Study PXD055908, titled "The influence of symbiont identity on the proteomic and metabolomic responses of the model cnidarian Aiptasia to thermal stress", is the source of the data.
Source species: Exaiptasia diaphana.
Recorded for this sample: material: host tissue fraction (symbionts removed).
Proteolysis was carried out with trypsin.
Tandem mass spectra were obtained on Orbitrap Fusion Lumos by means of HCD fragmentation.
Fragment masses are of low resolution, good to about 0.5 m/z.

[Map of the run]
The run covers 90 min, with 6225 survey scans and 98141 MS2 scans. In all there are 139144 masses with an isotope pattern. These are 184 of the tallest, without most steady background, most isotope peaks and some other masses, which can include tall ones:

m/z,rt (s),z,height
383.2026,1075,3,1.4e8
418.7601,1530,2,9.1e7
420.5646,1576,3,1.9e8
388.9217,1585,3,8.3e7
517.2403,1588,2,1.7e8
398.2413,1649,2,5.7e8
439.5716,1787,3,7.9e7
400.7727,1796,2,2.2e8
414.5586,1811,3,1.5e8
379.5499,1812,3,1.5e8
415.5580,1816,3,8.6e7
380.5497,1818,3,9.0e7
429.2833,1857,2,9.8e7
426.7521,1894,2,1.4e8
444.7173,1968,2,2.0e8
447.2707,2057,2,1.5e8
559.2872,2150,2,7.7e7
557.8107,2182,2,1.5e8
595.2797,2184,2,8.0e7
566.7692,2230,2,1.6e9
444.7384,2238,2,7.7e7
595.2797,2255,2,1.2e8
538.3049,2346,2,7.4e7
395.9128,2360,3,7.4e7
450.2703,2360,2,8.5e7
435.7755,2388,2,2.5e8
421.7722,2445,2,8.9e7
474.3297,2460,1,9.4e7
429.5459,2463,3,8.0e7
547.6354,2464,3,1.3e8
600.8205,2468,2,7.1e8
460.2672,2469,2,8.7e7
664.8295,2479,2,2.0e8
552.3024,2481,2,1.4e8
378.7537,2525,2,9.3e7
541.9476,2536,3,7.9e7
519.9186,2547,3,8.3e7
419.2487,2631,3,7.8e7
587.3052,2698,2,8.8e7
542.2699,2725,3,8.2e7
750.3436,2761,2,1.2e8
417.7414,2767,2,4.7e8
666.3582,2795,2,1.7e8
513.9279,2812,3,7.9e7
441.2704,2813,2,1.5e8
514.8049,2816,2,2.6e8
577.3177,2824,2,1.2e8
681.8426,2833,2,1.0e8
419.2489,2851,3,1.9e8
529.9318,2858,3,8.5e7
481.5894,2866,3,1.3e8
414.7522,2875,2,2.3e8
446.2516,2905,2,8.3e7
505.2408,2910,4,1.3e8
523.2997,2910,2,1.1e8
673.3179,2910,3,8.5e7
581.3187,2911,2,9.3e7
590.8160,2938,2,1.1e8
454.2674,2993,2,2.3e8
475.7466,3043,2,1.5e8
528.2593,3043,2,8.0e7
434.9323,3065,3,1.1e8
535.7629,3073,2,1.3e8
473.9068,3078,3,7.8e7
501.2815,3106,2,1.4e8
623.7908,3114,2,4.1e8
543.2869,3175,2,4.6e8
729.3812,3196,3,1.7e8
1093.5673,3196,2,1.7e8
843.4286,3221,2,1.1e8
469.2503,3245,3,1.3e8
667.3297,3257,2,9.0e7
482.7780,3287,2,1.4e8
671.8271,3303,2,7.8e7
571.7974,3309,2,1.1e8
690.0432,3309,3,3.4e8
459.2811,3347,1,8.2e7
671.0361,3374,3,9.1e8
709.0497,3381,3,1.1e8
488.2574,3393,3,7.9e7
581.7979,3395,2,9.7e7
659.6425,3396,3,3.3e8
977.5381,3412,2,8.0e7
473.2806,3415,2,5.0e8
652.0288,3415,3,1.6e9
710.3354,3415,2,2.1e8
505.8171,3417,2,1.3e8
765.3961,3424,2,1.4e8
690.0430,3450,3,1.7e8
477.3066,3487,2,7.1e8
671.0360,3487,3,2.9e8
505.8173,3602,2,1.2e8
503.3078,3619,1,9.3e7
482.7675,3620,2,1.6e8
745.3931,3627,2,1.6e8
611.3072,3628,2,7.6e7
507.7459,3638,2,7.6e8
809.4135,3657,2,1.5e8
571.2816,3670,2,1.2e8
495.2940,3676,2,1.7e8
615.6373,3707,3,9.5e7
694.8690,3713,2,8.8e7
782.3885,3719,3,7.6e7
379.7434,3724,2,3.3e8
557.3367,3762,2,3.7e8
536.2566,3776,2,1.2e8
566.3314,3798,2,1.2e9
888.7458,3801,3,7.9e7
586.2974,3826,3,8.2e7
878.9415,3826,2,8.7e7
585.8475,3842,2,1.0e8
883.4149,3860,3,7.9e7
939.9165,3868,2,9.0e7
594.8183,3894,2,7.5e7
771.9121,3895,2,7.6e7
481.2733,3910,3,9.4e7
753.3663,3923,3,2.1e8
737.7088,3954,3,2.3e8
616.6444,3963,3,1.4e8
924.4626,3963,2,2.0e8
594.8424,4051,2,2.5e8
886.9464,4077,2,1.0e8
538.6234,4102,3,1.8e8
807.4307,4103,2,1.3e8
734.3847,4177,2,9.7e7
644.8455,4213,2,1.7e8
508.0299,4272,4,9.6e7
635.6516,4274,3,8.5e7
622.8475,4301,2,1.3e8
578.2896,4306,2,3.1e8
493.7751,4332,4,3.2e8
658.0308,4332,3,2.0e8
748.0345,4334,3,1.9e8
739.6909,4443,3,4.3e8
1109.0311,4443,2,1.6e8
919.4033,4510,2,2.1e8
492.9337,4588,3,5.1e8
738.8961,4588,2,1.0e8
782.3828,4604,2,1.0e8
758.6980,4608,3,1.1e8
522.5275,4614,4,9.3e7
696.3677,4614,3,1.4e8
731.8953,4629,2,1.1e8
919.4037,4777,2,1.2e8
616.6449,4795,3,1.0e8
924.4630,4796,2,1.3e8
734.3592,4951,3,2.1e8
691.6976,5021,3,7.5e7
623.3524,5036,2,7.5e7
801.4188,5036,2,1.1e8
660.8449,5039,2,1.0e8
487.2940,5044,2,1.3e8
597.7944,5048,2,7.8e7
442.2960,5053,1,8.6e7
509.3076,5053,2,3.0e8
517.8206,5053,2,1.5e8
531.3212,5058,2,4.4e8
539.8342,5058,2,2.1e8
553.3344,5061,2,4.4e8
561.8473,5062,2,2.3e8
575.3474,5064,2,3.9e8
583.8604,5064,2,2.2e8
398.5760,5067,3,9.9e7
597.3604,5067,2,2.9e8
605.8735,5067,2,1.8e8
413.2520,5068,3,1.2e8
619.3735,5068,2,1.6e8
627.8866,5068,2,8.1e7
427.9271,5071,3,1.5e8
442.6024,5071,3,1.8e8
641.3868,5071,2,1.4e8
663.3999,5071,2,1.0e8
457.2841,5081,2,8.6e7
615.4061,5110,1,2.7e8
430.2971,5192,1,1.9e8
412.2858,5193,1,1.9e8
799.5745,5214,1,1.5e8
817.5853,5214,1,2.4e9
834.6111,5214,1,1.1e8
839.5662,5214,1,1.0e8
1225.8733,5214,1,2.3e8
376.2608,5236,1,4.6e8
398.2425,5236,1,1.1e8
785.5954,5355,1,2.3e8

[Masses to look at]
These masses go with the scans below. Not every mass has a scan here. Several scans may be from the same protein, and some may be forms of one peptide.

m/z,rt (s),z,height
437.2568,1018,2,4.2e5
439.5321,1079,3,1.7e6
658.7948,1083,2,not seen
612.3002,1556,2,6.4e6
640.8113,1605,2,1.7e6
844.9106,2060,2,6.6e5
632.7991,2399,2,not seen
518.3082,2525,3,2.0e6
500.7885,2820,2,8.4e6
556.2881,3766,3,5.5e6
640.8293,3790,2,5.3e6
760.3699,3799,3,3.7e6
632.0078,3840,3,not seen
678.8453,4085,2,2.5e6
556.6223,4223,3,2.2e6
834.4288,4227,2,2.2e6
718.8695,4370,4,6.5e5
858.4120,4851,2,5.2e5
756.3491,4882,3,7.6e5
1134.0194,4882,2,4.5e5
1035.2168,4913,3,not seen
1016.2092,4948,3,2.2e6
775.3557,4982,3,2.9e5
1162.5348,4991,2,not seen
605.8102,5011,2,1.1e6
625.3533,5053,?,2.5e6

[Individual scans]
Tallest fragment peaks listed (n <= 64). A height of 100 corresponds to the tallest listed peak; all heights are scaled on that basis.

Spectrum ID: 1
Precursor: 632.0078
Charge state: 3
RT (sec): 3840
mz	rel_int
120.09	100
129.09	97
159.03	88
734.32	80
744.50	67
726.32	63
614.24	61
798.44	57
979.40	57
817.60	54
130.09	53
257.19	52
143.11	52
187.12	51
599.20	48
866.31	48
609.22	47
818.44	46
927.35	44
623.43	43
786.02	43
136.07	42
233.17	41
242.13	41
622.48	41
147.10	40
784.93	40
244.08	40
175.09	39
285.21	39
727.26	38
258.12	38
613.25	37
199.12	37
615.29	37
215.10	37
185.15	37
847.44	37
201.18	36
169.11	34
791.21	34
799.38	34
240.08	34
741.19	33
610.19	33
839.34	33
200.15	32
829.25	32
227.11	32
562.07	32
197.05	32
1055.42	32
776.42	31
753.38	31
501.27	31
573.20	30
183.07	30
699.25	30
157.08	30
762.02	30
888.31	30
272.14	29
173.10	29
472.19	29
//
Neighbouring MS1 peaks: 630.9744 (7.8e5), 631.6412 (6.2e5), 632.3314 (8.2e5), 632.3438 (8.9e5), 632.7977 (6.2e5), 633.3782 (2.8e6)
Candidate peptides:
- LSARPSSVEQIGFFVEK (prob. 99%)
Protein: 2-hydroxyacyl-CoA lyase 1 (A0A913XCW9)
Peaks accounted for: immonium F (120.09), y1-H2O (129.09), y13^2 (734.32), y6 (726.32), b8 (798.44), b9 (927.35), y1 (147.10), a3 (244.08), y6 M+1 (727.26), b12^2 (613.25), y15^2 (847.44), b2 (201.18), b8 M+1 (799.38), y7 (839.34), b10 (1055.42), b7 (699.25), b3 (272.14), a2 (173.10)

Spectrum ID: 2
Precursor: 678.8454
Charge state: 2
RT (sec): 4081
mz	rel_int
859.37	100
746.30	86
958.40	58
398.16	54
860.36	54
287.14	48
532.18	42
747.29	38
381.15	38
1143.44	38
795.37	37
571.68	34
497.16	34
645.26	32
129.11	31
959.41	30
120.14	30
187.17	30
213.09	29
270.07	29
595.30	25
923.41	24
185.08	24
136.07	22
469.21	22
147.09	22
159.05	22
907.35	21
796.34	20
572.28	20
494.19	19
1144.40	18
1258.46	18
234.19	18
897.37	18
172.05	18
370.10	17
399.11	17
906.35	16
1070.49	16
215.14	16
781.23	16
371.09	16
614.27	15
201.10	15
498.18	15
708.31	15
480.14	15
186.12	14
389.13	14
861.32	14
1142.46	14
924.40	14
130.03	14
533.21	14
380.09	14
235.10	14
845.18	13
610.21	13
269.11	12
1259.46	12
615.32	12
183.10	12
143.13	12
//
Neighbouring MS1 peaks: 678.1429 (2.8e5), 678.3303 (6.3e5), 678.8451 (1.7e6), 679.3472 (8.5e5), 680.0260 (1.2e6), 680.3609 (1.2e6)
Candidate peptides:
- GNDFQSITIFSK (prob. 99%)
Protein: VOC domain-containing protein (A0A913Y5P7)
Peaks accounted for: b9-H2O (958.40), y7^2 (398.16), b3 (287.14), y3 (381.15), y7 (795.37), y1-H2O (129.11), immonium F (120.14), b3-NH3 (270.07), y5 (595.30), y8 (923.41), y1 (147.09), y7 M+1 (796.34), y4 (494.19), y2 (234.19), b2 (172.05), y9 (1070.49), y6 (708.31), y8 M+1 (924.40), b3-H2O (269.11)

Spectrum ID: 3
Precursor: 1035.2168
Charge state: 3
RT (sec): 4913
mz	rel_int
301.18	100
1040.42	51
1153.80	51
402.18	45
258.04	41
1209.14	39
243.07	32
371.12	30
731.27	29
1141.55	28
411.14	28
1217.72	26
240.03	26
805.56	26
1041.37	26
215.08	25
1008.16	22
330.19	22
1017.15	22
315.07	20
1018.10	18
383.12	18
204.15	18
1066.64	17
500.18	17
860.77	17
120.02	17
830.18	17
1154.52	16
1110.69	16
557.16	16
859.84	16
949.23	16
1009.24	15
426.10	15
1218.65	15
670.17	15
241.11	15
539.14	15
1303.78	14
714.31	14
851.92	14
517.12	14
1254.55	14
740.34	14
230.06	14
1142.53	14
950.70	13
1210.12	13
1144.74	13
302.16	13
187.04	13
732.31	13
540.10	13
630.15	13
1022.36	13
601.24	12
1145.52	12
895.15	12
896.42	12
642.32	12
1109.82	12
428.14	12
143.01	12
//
Candidate peptides:
- IEQEGIQSSVQNAGH(cam)TILTPLVTLDTPGK (prob. 70%)
Protein: VOC domain-containing protein (A0A913Y5P7), if the peptide is right
Peaks accounted for: y3 (301.18), y10 (1040.42), y22^2 (1153.80), y4 (402.18), y23-H2O^2 or y23-NH3^2 (1209.14), b2 (243.07), b3 (371.12), y7 (731.27), y11 (1141.55), y23^2 (1217.72), y10 M+1 (1041.37), a2 (215.08), y19-H2O^2 (1008.16), y19^2 (1017.15), y2 (204.15), y20^2 (1066.64), b4 (500.18), b5 (557.16), b6 (670.17), b5-H2O (539.14), y7-NH3 (714.31), y5 (517.12), y12 (1254.55), y11 M+1 (1142.53), y22-H2O^2 (1144.74), y2-NH3 (187.04), y7 M+1 (732.31), y17^2 (896.42), a6 (642.32)

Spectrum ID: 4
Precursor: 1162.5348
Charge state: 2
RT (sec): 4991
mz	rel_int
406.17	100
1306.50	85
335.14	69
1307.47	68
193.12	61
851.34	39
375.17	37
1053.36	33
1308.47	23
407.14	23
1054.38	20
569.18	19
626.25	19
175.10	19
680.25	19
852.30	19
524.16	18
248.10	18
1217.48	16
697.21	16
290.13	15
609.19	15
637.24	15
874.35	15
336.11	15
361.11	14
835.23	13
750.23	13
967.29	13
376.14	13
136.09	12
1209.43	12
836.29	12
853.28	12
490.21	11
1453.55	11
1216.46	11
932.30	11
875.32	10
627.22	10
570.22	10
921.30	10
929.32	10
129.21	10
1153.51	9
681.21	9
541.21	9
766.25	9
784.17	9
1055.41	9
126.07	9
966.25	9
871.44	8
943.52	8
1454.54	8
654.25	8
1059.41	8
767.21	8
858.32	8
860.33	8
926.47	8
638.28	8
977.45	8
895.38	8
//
Candidate peptides:
- (cam)-YNAYGASSFPGVSDTIFDAER (prob. 75%)
Protein: glutamate carboxypeptidase II (A0A913YJ44), if the peptide is right
Peaks accounted for: b3 (406.17), y12 (1306.50), b2 (335.14), y12 M+1 (1307.47), a1 (193.12), y7 (851.34), y3 (375.17), y9 (1053.36), b3 M+1 (407.14), y9 M+1 (1054.38), b4 (569.18), b5 (626.25), y1 (175.10), b6-NH3 (680.25), y7 M+1 (852.30), b6 (697.21), b5-NH3 (609.19), y5 (637.24), y6 (750.23), y3 M+1 (376.14), immonium Y (136.09), y11 (1209.43), y4 (490.21), y13 (1453.55), b5 M+1 (627.22), parent-H2O^2 (1153.51), b6-NH3 M+1 (681.21), a4 (541.21), b7-H2O (766.25), b7 (784.17), b8 (871.44), y13 M+1 (1454.54), y5 M+1 (638.28)

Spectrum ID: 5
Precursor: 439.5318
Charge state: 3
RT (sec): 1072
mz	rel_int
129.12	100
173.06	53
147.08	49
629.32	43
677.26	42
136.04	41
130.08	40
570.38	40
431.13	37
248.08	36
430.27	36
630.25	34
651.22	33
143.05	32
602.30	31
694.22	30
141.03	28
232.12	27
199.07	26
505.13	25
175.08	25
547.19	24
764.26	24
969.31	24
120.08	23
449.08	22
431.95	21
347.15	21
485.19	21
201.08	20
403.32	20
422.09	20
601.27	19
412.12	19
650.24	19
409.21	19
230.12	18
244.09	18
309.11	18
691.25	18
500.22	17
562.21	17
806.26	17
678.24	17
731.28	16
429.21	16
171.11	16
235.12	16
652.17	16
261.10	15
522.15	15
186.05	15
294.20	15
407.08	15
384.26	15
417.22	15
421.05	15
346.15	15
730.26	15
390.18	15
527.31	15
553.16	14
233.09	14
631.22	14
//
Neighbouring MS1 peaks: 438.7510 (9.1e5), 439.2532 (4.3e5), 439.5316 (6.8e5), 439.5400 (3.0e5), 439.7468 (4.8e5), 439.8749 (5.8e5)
Candidate peptides:
- LSM(ox)YDTDKDGR (prob. 99%)
Protein: EF-hand domain-containing protein (A0A913WWU1)
Peaks accounted for: a2 (173.06), immonium Y (136.04), y10^2 (602.30), y2 (232.12), y1 (175.08), y8 (969.31), y3 (347.15), y8^2 (485.19), b2 (201.08), y6 (691.25), y7 (806.26), y6^2 (346.15)

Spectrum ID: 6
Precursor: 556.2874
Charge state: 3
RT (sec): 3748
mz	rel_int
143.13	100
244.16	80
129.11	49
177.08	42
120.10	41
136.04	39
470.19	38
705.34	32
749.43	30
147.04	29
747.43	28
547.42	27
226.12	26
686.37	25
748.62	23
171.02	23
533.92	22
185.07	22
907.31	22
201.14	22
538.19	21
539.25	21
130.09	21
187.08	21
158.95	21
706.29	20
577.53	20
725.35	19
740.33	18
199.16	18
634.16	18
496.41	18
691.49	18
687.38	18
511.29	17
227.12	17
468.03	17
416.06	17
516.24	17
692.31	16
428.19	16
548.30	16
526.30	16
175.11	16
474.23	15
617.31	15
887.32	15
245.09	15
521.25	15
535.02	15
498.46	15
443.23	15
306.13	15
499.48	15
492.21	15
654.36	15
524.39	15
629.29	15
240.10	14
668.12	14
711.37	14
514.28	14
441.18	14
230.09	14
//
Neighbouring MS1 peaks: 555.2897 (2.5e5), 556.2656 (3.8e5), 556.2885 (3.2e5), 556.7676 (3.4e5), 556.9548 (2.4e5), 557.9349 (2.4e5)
Candidate peptides:
- GLNDLYGHDLVPEPK (prob. 99%)
Protein: Cytochrome c oxidase subunit 5A, mitochondrial (A0A913Y853)
Peaks accounted for: a2 (143.13), y2 (244.16), y1-H2O (129.11), immonium Y (136.04), y4 (470.19), y1 (147.04), y2-H2O (226.12), b2 (171.02), y9^2 (496.41), y8^2 (468.03)

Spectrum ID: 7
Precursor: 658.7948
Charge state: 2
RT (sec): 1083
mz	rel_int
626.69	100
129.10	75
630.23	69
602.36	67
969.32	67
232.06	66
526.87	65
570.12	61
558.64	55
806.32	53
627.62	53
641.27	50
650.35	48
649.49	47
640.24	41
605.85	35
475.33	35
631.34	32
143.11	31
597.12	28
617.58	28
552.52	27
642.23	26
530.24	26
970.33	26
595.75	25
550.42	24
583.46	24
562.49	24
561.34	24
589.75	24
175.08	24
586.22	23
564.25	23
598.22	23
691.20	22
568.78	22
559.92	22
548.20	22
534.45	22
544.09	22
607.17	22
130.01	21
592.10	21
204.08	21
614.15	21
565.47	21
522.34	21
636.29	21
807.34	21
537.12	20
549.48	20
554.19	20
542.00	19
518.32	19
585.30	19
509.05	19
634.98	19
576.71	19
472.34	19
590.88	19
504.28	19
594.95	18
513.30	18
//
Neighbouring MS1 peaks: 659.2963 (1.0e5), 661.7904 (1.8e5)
The same neutral mass as scan 5, at another charge and at about the same time. Recurring here: that scan's y1, y2, y6, y7, y8 and y10^2.
Candidate peptides:
- LSM(ox)YDTDKDGR (prob. 99%)
Protein: EF-hand domain-containing protein (A0A913WWU1)
Peaks accounted for: y10^2 (602.36), y8 (969.32), y2 (232.06), y9^2 (558.64), y7 (806.32), parent-H2O^2 (649.49), y4 (475.33), y1 (175.08), y6 (691.20), y7 M+1 (807.34)

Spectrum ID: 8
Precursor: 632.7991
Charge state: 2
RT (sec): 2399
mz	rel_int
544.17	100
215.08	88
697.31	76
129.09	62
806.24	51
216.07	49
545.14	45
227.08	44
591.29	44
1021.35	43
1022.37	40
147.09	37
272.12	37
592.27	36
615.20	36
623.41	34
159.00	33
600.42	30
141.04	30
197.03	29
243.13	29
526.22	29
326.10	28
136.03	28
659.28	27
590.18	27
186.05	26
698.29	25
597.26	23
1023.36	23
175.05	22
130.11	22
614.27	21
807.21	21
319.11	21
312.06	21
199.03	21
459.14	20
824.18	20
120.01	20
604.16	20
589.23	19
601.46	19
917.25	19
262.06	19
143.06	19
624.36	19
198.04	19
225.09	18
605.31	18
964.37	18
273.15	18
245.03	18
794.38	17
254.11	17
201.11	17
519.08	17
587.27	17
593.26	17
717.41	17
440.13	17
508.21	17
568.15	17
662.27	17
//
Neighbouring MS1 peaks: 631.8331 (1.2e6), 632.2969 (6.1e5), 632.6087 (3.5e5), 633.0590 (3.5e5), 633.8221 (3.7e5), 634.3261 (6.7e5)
Candidate peptides:
- ELSQFDPQGDK isolated at M+1 (prob. 99%)
Protein: VOC domain-containing protein (A0A913Y5P7)
Peaks accounted for: y5 (544.17), a2 (215.08), y1-H2O (129.09), y7 (806.24), y5 M+1 (545.14), y9 (1021.35), y1 (147.09), parent-H2O^2 (623.41), b2 (243.13), y5-H2O (526.22), y6 (659.28), y7 M+1 (807.21), y3 (319.11), b3-H2O (312.06), immonium F (120.01), y2 (262.06), b2-H2O (225.09), y2-NH3 (245.03), b5-H2O (587.27), b4-H2O (440.13)

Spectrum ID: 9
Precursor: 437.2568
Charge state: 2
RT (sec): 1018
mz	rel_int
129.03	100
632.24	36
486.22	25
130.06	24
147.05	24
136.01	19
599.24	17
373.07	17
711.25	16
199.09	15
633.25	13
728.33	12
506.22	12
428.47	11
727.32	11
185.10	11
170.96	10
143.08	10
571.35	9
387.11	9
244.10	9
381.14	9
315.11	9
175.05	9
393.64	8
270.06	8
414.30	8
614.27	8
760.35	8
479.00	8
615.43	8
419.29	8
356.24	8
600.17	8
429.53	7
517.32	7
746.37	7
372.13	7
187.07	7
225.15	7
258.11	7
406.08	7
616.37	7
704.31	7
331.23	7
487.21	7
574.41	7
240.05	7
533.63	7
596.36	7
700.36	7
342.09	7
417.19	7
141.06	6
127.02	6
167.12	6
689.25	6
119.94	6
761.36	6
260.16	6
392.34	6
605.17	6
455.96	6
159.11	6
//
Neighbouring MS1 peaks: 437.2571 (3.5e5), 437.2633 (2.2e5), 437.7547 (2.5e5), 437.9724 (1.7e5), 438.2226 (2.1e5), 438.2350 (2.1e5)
Candidate peptides:
- LKDADALK (prob. 90%)
Peaks accounted for: y1-H2O (129.03), y6 (632.24), y1 (147.05), y6 M+1 (633.25), parent-H2O^2 (428.47), b7 (727.32), b6 (614.27), y7 (760.35), y5 (517.32), b2-NH3 (225.15), y3 (331.23), b6-H2O (596.36), y2 (260.16)

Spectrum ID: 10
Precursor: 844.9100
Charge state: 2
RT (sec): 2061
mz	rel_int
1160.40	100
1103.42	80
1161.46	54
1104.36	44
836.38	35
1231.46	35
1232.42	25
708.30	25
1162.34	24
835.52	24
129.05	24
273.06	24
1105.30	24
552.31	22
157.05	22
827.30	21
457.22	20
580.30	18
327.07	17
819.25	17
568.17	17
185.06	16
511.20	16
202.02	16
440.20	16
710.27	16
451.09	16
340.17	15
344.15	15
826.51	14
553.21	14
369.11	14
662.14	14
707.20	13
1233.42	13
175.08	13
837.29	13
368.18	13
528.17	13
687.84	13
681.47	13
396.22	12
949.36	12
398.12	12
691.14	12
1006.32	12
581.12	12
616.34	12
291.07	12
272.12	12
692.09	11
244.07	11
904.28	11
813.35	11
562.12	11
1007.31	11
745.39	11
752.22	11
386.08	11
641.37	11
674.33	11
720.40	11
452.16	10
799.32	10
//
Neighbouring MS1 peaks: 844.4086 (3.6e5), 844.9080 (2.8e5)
Candidate peptides:
- ALSNAAGPGLQQEC(cam)SGK isolated at M+1 (prob. 99%)
Protein: Poly [ADP-ribose] polymerase (A0A913YFI5)
Peaks accounted for: y11 (1160.40), y10 (1103.42), y11 M+1 (1161.46), y10 M+1 (1104.36), y7 (836.38), y12 (1231.46), y12 M+1 (1232.42), y6 (708.30), parent-H2O^2 (835.52), y1-H2O (129.05), y3-H2O (273.06), y10^2 (552.31), a2 (157.05), b5 (457.22), y5 (580.30), y7-NH3 (819.25), b7-NH3 (568.17), b2 (185.06), b6-NH3 (511.20), b5-NH3 (440.20), y4 (451.09), b4-NH3 (369.11), y7 M+1 (837.29), b4-H2O (368.18), b6 (528.17), y8 (949.36), y6-NH3 (691.14), y9 (1006.32), y12^2 (616.34), y3 (291.07), b3 (272.12), a3 (244.07), y5-H2O (562.12), b4 (386.08)

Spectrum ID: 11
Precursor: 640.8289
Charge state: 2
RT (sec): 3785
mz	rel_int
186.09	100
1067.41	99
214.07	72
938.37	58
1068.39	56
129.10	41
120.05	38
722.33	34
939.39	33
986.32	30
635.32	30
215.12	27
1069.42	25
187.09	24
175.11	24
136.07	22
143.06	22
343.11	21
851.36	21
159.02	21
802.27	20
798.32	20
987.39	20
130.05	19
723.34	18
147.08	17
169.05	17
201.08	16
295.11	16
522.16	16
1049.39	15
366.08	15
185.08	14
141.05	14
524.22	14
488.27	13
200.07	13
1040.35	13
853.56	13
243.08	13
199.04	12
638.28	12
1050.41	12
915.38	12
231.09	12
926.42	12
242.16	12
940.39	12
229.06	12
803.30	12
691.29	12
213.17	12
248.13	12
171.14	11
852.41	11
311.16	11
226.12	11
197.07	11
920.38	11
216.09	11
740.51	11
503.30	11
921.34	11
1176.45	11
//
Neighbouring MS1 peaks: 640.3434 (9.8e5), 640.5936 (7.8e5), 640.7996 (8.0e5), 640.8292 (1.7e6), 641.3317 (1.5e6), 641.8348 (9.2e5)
Candidate peptides:
- NVESESFSLLR (prob. 99%)
Protein: glutamate carboxypeptidase II (A0A913YJ44)
Peaks accounted for: a2 (186.09), y9 (1067.41), b2 (214.07), y8 (938.37), y9 M+1 (1068.39), immonium F (120.05), y6 (722.33), y8 M+1 (939.39), y5 (635.32), y1 (175.11), b3 (343.11), y7 (851.36), y6 M+1 (723.34), y4 (488.27), y7 M+1 (852.41), b2-NH3 (197.07), y8-H2O (920.38)

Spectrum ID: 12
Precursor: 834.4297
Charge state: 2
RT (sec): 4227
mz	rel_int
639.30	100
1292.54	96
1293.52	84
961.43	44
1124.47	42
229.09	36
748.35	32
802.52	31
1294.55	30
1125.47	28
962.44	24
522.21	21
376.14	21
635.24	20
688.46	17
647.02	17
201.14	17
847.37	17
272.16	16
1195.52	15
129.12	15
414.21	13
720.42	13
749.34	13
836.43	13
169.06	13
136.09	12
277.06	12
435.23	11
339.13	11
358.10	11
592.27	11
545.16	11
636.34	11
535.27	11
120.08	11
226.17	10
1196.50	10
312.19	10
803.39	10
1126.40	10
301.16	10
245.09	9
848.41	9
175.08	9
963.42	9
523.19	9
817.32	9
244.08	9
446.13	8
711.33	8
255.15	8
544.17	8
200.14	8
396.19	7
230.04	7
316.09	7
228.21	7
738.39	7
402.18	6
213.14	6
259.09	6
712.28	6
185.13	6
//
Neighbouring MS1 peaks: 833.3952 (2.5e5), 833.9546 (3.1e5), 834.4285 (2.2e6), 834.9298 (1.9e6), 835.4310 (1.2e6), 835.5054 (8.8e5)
Candidate peptides:
- VEM(ox)PAYNVLLSYPR (prob. 99%)
Protein: glutamate carboxypeptidase II (A0A913YJ44)
Peaks accounted for: y11 (1292.54), y11 M+1 (1293.52), y8 (961.43), y9 (1124.47), b2 (229.09), y6 (748.35), y9 M+1 (1125.47), y8 M+1 (962.44), y4 (522.21), b3 (376.14), y5 (635.24), y11^2 (647.02), a2 (201.14), y7 (847.37), y2 (272.16), y10 (1195.52), y12^2 (720.42), y6 M+1 (749.34), immonium Y (136.09), y3 (435.23), b3-H2O (358.10), y10 M+1 (1196.50), y7 M+1 (848.41), y1 (175.08), y4 M+1 (523.19), y2-NH3 (255.15), b5 (544.17)

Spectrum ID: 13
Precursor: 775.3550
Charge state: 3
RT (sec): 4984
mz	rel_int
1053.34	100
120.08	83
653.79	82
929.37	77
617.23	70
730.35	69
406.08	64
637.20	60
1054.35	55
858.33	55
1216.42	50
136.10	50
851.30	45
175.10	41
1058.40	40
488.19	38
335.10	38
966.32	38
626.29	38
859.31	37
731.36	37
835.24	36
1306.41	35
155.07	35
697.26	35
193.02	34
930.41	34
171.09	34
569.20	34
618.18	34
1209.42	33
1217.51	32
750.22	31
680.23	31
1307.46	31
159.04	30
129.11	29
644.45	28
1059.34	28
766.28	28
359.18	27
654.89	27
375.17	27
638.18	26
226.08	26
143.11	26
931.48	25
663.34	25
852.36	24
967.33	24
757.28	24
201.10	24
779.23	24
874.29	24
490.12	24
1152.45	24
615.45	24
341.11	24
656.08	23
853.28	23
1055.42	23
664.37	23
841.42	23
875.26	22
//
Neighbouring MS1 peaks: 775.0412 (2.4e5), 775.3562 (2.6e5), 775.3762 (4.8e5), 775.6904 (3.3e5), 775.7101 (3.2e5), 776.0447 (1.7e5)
Candidate peptides:
- (cam)-YNAYGASSFPGVSDTIFDAER (prob. 75%)
Protein: glutamate carboxypeptidase II (A0A913YJ44), if the peptide is right
Peaks accounted for: y9 (1053.34), immonium F (120.08), y12^2 (653.79), b3 (406.08), y5 (637.20), y9 M+1 (1054.35), immonium Y (136.10), y7 (851.30), y1 (175.10), b2 (335.10), y8 (966.32), b5 (626.29), y12 (1306.41), b6 (697.26), a1 (193.02), b4 (569.20), y11 (1209.42), y6 (750.22), b13^2 or b6-NH3 (680.23), y12 M+1 (1307.46), b7-H2O (766.28), y3 (375.17), y5 M+1 (638.18), y7 M+1 (852.36), y8 M+1 (967.33), y4 (490.12), y10 (1152.45)

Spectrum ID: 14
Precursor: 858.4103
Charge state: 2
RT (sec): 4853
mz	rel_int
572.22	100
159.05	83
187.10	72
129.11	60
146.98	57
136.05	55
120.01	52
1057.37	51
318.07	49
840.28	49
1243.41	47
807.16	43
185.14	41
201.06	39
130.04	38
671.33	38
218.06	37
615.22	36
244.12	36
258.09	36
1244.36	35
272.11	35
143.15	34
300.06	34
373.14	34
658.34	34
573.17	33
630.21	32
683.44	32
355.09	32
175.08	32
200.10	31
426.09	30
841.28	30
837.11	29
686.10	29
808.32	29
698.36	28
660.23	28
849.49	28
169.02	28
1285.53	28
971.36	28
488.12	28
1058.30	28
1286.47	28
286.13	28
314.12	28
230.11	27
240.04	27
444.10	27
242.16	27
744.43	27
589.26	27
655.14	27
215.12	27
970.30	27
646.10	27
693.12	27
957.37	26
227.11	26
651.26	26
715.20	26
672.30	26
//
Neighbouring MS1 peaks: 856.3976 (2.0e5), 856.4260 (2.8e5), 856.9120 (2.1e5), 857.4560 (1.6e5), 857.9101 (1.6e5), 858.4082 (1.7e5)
Candidate peptides:
- SVEGVWSYFANQAEK isolated at M+1 (prob. 98%)
Protein: Vitellogenin domain-containing protein (A0A913XEU0)
Peaks accounted for: b2 (187.10), y1 (146.98), immonium Y (136.05), immonium F (120.01), y9 (1057.37), y10 (1243.41), y7 (807.16), y10 M+1 (1244.36), b4 (373.14), b6 (658.34), b4-H2O (355.09), y7 M+1 (808.32), y6 (660.23), b2-H2O (169.02), y9 M+1 (1058.30), a5 (444.10), y5 (589.26), y8 (970.30)

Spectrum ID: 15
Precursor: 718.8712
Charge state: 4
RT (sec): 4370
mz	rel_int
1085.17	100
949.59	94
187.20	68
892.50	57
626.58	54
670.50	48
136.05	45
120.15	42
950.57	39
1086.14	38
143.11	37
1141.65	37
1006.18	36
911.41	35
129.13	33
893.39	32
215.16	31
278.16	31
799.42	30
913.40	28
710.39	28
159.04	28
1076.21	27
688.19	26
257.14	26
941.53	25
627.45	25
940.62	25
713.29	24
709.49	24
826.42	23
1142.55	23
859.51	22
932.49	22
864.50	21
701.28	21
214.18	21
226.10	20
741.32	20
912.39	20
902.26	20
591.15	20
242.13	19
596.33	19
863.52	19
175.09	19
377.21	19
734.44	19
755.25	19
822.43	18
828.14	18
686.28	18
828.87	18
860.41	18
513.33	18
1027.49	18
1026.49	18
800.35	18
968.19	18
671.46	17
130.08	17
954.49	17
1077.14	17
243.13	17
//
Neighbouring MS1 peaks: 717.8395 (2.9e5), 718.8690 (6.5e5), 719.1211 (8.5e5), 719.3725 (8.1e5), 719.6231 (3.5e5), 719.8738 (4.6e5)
Candidate peptides:
- TIYNVIGTINGEEEPDRYVLIGNHR (prob. 99%)
Protein: glutamate carboxypeptidase II (A0A913YJ44)
Peaks accounted for: y19^2 (1085.17), y16^2 (949.59), a2 (187.20), y15^2 (892.50), y11^2 (670.50), immonium Y (136.05), y20^2 (1141.65), y17^2 (1006.18), b2 (215.16), y13^2 (799.42), y19-H2O^2 (1076.21), y16-H2O^2 (940.62), y6 (709.49), b5 (591.15), y4^2 (242.13), y5 (596.33), y1 (175.09), y8-NH3 (954.49)

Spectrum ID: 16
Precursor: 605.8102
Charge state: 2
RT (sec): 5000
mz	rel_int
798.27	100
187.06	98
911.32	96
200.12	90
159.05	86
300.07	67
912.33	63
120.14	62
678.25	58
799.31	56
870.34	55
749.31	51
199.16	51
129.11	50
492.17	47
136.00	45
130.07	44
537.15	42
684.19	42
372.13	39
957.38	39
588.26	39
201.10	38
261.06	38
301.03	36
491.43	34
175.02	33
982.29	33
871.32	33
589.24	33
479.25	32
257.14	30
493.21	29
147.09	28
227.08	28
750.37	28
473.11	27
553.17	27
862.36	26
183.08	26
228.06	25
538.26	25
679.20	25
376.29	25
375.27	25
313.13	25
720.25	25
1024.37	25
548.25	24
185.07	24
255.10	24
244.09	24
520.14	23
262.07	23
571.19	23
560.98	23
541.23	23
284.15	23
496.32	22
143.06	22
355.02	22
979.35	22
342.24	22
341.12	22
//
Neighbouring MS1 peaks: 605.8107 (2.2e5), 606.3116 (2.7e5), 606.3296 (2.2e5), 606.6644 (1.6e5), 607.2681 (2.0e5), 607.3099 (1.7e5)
Candidate peptides:
- DALLNFFENK (prob. 99%)
Protein: Poly [ADP-ribose] polymerase (A0A913YFI5)
Peaks accounted for: y6 (798.27), b2 (187.06), y7 (911.32), a2 (159.05), b3 (300.07), y7 M+1 (912.33), immonium F (120.14), y6 M+1 (799.31), y4 (537.15), y5 (684.19), y2 (261.06), y1 (147.09), y8 (1024.37), y9^2 (548.25), y2-NH3 (244.09), y4-NH3 (520.14)

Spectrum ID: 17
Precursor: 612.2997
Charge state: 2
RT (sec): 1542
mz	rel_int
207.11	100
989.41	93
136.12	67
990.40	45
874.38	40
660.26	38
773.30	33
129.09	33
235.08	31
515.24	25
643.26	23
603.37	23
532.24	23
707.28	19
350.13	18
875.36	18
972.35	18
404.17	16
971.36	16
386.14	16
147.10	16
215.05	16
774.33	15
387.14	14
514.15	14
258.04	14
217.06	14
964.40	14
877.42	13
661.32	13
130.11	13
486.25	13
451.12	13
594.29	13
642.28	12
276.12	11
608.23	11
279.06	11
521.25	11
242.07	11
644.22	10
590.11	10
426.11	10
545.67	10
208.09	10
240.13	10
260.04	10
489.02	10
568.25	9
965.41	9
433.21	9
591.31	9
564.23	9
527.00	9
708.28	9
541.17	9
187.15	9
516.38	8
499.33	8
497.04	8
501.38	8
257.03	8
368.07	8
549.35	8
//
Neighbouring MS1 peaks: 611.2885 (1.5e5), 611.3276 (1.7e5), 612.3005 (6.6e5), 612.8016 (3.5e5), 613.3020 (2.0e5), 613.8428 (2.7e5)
Candidate peptides:
- AYDTLQQQEK (prob. 99%)
Protein: Tetraspanin (A0A913YU45)
Peaks accounted for: a2 (207.11), y8 (989.41), immonium Y (136.12), y8 M+1 (990.40), y7 (874.38), y5 (660.26), y6 (773.30), y1-H2O (129.09), b2 (235.08), y4-NH3 (515.24), y5-NH3 (643.26), parent-H2O^2 (603.37), y4 (532.24), b3 (350.13), y7 M+1 (875.36), y3 (404.17), y3-H2O (386.14), y1 (147.10), y6 M+1 (774.33), b2-H2O (217.06), y5 M+1 (661.32), b4 (451.12), y5-H2O (642.28), y2 (276.12), y5-NH3 M+1 (644.22), b4-H2O (433.21), b5 (564.23), y4-NH3 M+1 (516.38)

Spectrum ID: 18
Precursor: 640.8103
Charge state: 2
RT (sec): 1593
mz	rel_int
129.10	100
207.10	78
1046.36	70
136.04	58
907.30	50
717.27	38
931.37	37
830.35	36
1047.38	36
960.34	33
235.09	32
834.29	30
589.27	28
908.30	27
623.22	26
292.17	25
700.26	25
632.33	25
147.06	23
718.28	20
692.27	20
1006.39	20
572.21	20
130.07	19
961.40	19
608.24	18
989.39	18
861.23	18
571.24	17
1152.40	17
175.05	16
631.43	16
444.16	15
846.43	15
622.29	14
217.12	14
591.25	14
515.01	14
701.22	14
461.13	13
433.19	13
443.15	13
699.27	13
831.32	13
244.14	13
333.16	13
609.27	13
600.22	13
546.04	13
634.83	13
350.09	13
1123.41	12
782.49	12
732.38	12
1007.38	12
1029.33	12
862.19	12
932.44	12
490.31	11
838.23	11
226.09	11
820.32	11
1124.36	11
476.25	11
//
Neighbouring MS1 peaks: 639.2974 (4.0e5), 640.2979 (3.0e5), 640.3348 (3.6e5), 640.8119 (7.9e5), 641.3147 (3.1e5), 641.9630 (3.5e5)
Relative to scan 17, the neutral mass is about 57.02 Da heavier. Recurring here: that scan's b2, b3 and y1. Moved by the same mass: scan 17's y2 to 333.16, y3 to 461.13, y4 to 589.27, y5 to 717.27, y6 to 830.35.
Candidate peptides:
- AYDTLQQQE(cam)K (prob. 90%)
Protein: Tetraspanin (A0A913YU45)
Peaks accounted for: y1-H2O (129.10), a2 (207.10), y8 (1046.36), immonium Y (136.04), y5 (717.27), y7 (931.37), y6 (830.35), y8 M+1 (1047.38), b2 (235.09), y4 (589.27), y5-NH3 (700.26), y1 (147.06), y5 M+1 (718.28), b6 (692.27), y4-NH3 (572.21), y4-H2O (571.24), y3-NH3 (444.16), b2-H2O (217.12), y5-NH3 M+1 (701.22), y3 (461.13), b4-H2O (433.19), y3-H2O (443.15), y5-H2O (699.27), y6 M+1 (831.32), y2 (333.16), b3 (350.09), y7 M+1 (932.44), b7 (820.32)

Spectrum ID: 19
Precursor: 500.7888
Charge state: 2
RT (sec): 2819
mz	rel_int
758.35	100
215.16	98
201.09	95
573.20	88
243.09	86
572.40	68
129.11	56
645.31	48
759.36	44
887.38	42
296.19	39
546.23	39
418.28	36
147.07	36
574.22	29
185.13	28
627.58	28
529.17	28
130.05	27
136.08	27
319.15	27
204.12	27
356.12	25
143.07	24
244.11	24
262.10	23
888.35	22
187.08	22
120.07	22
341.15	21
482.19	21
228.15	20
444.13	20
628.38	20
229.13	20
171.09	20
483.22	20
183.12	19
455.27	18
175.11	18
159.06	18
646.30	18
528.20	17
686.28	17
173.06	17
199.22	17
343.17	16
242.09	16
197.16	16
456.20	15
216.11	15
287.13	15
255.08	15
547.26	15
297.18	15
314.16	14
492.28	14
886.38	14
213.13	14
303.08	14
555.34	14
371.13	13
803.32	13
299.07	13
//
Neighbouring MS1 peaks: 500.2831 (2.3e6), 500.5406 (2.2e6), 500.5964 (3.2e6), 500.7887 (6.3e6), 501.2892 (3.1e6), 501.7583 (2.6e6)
Candidate peptides:
- LELVQVDGK (prob. 99%)
Protein: VOC domain-containing protein (A0A913Y5P7)
Peaks accounted for: y7 (758.35), a2 (215.16), b2 (243.09), y1-H2O (129.11), y6 (645.31), y7 M+1 (759.36), y8 (887.38), y5 (546.23), y4 (418.28), y1 (147.07), y5-NH3 (529.17), y3 (319.15), y2 (204.12), b3 (356.12), y8 M+1 (888.35), y2-NH3 (187.08), b4 (455.27), y6 M+1 (646.30), y5-H2O (528.20), y5 M+1 (547.26), a5 (555.34)

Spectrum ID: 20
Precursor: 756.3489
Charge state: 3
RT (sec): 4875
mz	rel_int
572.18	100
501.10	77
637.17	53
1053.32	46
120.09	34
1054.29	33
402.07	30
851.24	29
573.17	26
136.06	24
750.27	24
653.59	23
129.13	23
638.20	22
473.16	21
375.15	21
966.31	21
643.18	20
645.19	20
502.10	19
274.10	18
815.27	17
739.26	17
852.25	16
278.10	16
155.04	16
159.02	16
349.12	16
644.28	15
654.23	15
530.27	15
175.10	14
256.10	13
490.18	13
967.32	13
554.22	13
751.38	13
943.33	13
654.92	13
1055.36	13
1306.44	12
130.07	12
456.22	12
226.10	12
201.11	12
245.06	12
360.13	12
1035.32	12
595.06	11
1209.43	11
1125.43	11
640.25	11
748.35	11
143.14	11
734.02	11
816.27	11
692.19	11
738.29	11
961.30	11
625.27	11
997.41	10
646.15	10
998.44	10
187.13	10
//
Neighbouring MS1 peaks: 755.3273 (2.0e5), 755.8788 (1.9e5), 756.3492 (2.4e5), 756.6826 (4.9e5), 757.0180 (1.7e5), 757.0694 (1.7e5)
Candidate peptides:
- YNAYGASSFPGVSDTIFDAER (prob. 99%)
Protein: glutamate carboxypeptidase II (A0A913YJ44)
Peaks accounted for: y5 (637.17), y9 (1053.32), immonium F (120.09), y9 M+1 (1054.29), y7 (851.24), immonium Y (136.06), y6 (750.27), y12^2 (653.59), y5 M+1 (638.20), y3 (375.15), y8 (966.31), y7 M+1 (852.25), b2 (278.10), b3 (349.12), y1 (175.10), y4 (490.18), y8 M+1 (967.32), y6 M+1 (751.38), b9-H2O (943.33), y12 (1306.44), y9-H2O (1035.32), y11 (1209.43), b6 (640.25), b9 (961.30)

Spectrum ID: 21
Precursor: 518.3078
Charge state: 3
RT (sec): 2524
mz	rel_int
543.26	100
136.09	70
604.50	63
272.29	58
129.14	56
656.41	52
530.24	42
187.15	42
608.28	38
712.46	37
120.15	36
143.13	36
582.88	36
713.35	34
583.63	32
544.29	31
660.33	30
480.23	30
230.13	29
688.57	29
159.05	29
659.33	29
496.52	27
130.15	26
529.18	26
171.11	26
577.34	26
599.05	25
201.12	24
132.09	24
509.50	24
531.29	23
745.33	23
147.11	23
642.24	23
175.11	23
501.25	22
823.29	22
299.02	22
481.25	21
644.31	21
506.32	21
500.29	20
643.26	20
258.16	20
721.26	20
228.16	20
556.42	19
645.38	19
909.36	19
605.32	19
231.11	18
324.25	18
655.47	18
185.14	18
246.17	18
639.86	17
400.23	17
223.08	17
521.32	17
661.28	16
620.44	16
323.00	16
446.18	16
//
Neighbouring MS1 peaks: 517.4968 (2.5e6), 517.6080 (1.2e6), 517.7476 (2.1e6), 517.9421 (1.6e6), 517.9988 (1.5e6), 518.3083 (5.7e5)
Candidate peptides:
- AVVKPLLSTTPAEAR (prob. 99%)
Protein: NADH dehydrogenase [ubiquinone] 1 alpha subcomplex subunit 6 (A0A913Y7S1)
Peaks accounted for: y5 (543.26), y5^2 (272.29), y10^2 (530.24), b6 (608.28), a2 (143.13), y5 M+1 (544.29), b2 (171.11), y7 (745.33), y12^2 (642.24), y1 (175.11), y6 (644.31), y2-H2O (228.16), y2 (246.17), y4 (446.18)

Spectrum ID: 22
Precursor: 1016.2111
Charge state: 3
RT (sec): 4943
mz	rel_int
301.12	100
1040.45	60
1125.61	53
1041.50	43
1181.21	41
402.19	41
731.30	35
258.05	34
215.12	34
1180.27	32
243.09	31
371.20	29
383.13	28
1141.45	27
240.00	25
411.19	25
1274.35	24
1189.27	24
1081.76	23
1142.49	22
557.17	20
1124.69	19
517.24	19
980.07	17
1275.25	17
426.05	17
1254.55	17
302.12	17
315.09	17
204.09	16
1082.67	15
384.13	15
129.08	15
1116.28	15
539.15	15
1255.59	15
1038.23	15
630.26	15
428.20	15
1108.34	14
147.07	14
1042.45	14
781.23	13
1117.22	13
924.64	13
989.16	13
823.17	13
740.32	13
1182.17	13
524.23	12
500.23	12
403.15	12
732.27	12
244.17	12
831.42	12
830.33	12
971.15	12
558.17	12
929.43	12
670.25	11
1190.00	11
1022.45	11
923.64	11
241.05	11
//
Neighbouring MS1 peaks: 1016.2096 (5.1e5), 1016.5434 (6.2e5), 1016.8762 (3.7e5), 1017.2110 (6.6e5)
Candidate peptides:
- IEQEGIQSSVQNAGHTILTPLVTLDTPGK (prob. 99%)
Protein: VOC domain-containing protein (A0A913Y5P7)
Peaks accounted for: y3 (301.12), y10 (1040.45), y10 M+1 (1041.50), y4 (402.19), y7 (731.30), a2 (215.12), y23-H2O^2 (1180.27), b2 (243.09), b3 (371.20), y11 (1141.45), y25^2 (1274.35), y23^2 (1189.27), y21^2 (1081.76), y11 M+1 (1142.49), b5 (557.17), y5 (517.24), y12 (1254.55), y2 (204.09), y1-H2O (129.08), b5-H2O (539.15), y12 M+1 (1255.59), y20^2 (1038.23), y6 (630.26), y1 (147.07), y18^2 (924.64), b4 (500.23), y4 M+1 (403.15), y7 M+1 (732.27), y8 (830.33), b6 (670.25)

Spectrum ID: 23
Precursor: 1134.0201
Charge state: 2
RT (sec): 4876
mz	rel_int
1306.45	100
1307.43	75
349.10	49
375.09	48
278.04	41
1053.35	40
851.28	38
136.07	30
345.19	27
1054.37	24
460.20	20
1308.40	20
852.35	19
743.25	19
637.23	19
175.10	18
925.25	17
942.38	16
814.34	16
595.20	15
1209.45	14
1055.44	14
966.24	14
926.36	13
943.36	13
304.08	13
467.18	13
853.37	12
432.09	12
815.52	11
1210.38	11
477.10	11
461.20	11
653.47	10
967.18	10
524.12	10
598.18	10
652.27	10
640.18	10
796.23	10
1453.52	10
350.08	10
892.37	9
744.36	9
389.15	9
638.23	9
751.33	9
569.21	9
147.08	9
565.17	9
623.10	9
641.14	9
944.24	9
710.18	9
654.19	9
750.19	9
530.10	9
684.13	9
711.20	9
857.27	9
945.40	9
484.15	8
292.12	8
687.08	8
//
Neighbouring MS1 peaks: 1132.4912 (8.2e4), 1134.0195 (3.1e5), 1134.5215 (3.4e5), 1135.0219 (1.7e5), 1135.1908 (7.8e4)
The same neutral mass as scan 20, in a different charge state and at about the same time. Shared peaks include that scan's y3, y5, y6, y7, y8, y9, y11 and y12.
Candidate peptides:
- YNAYGASSFPGVSDTIFDAER (prob. 99%)
Protein: glutamate carboxypeptidase II (A0A913YJ44)
Peaks accounted for: y12 (1306.45), y12 M+1 (1307.43), b3 (349.10), y3 (375.09), b2 (278.04), y9 (1053.35), y7 (851.28), y9 M+1 (1054.37), y7 M+1 (852.35), y5 (637.23), y1 (175.10), b8 or y15^2 (814.34), y11 (1209.45), y8 (966.24), y2 (304.08), y11 M+1 (1210.38), y8 M+1 (967.18), b6 (640.18), b8-H2O (796.23), y13 (1453.52), b3 M+1 (350.08), y5 M+1 (638.23), b5 (569.21), b6-NH3 (623.10), b7-NH3 (710.18), y6 (750.19), a4 (484.15)

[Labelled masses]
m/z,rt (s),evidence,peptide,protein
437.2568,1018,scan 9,LKDADALK,-
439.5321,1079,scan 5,LSM(ox)YDTDKDGR,EF-hand domain-containing protein (A0A913WWU1)
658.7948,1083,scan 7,LSM(ox)YDTDKDGR,EF-hand domain-containing protein (A0A913WWU1)
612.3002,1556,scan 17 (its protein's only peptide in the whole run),AYDTLQQQEK,Tetraspanin (A0A913YU45) (rests on one peptide)
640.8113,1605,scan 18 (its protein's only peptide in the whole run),AYDTLQQQE(cam)K,Tetraspanin (A0A913YU45) (rests on one peptide)
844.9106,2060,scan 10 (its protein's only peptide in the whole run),ALSNAAGPGLQQEC(cam)SGK isolated at M+1,Poly [ADP-ribose] polymerase (A0A913YFI5) (rests on one peptide)
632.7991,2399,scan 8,ELSQFDPQGDK isolated at M+1,VOC domain-containing protein (A0A913Y5P7)
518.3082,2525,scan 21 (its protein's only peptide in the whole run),AVVKPLLSTTPAEAR,NADH dehydrogenase [ubiquinone] 1 alpha subcomplex subunit 6 (A0A913Y7S1) (rests on one peptide)
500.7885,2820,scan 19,LELVQVDGK,VOC domain-containing protein (A0A913Y5P7)
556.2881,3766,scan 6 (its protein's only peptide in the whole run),GLNDLYGHDLVPEPK,"Cytochrome c oxidase subunit 5A, mitochondrial (A0A913Y853) (rests on one peptide)"
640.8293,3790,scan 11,NVESESFSLLR,glutamate carboxypeptidase II (A0A913YJ44)
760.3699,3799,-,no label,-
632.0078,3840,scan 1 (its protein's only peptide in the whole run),LSARPSSVEQIGFFVEK,2-hydroxyacyl-CoA lyase 1 (A0A913XCW9) (rests on one peptide)
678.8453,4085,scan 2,GNDFQSITIFSK,VOC domain-containing protein (A0A913Y5P7)
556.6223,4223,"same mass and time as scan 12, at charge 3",VEM(ox)PAYNVLLSYPR,glutamate carboxypeptidase II (A0A913YJ44)
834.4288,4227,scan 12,VEM(ox)PAYNVLLSYPR,glutamate carboxypeptidase II (A0A913YJ44)
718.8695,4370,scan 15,TIYNVIGTINGEEEPDRYVLIGNHR,glutamate carboxypeptidase II (A0A913YJ44)
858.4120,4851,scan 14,SVEGVWSYFANQAEK isolated at M+1,Vitellogenin domain-containing protein (A0A913XEU0)
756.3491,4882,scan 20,YNAYGASSFPGVSDTIFDAER,glutamate carboxypeptidase II (A0A913YJ44)
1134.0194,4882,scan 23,YNAYGASSFPGVSDTIFDAER,glutamate carboxypeptidase II (A0A913YJ44)
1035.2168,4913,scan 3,IEQEGIQSSVQNAGH(cam)TILTPLVTLDTPGK (uncertain),"VOC domain-containing protein (A0A913Y5P7), if the peptide is right"
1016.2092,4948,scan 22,IEQEGIQSSVQNAGHTILTPLVTLDTPGK,VOC domain-containing protein (A0A913Y5P7)
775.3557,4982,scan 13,(cam)-YNAYGASSFPGVSDTIFDAER (uncertain),"glutamate carboxypeptidase II (A0A913YJ44), if the peptide is right"
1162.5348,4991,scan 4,(cam)-YNAYGASSFPGVSDTIFDAER (uncertain),"glutamate carboxypeptidase II (A0A913YJ44), if the peptide is right"
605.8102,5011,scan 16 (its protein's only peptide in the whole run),DALLNFFENK,Poly [ADP-ribose] polymerase (A0A913YFI5) (rests on one peptide)
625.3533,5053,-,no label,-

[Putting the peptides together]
- Scans 2, 8, 19 and 22: 4 peptides of VOC domain-containing protein (A0A913Y5P7). These scans cover residues 83-94, 180-188, 205-233 and 259-269 of its 292 residues. Scan 3 may belong here too.
- Scans 10 and 16: 2 peptides of Poly [ADP-ribose] polymerase (A0A913YFI5). These scans cover residues 197-206 and 1191-1207 of its 1944 residues.
- Scans 11, 12, 15, 20 and 23: 4 peptides of glutamate carboxypeptidase II (A0A913YJ44). These scans cover residues 122-135, 368-392, 666-676 and 711-731 of its 761 residues. Scans 4 and 13 may belong here too.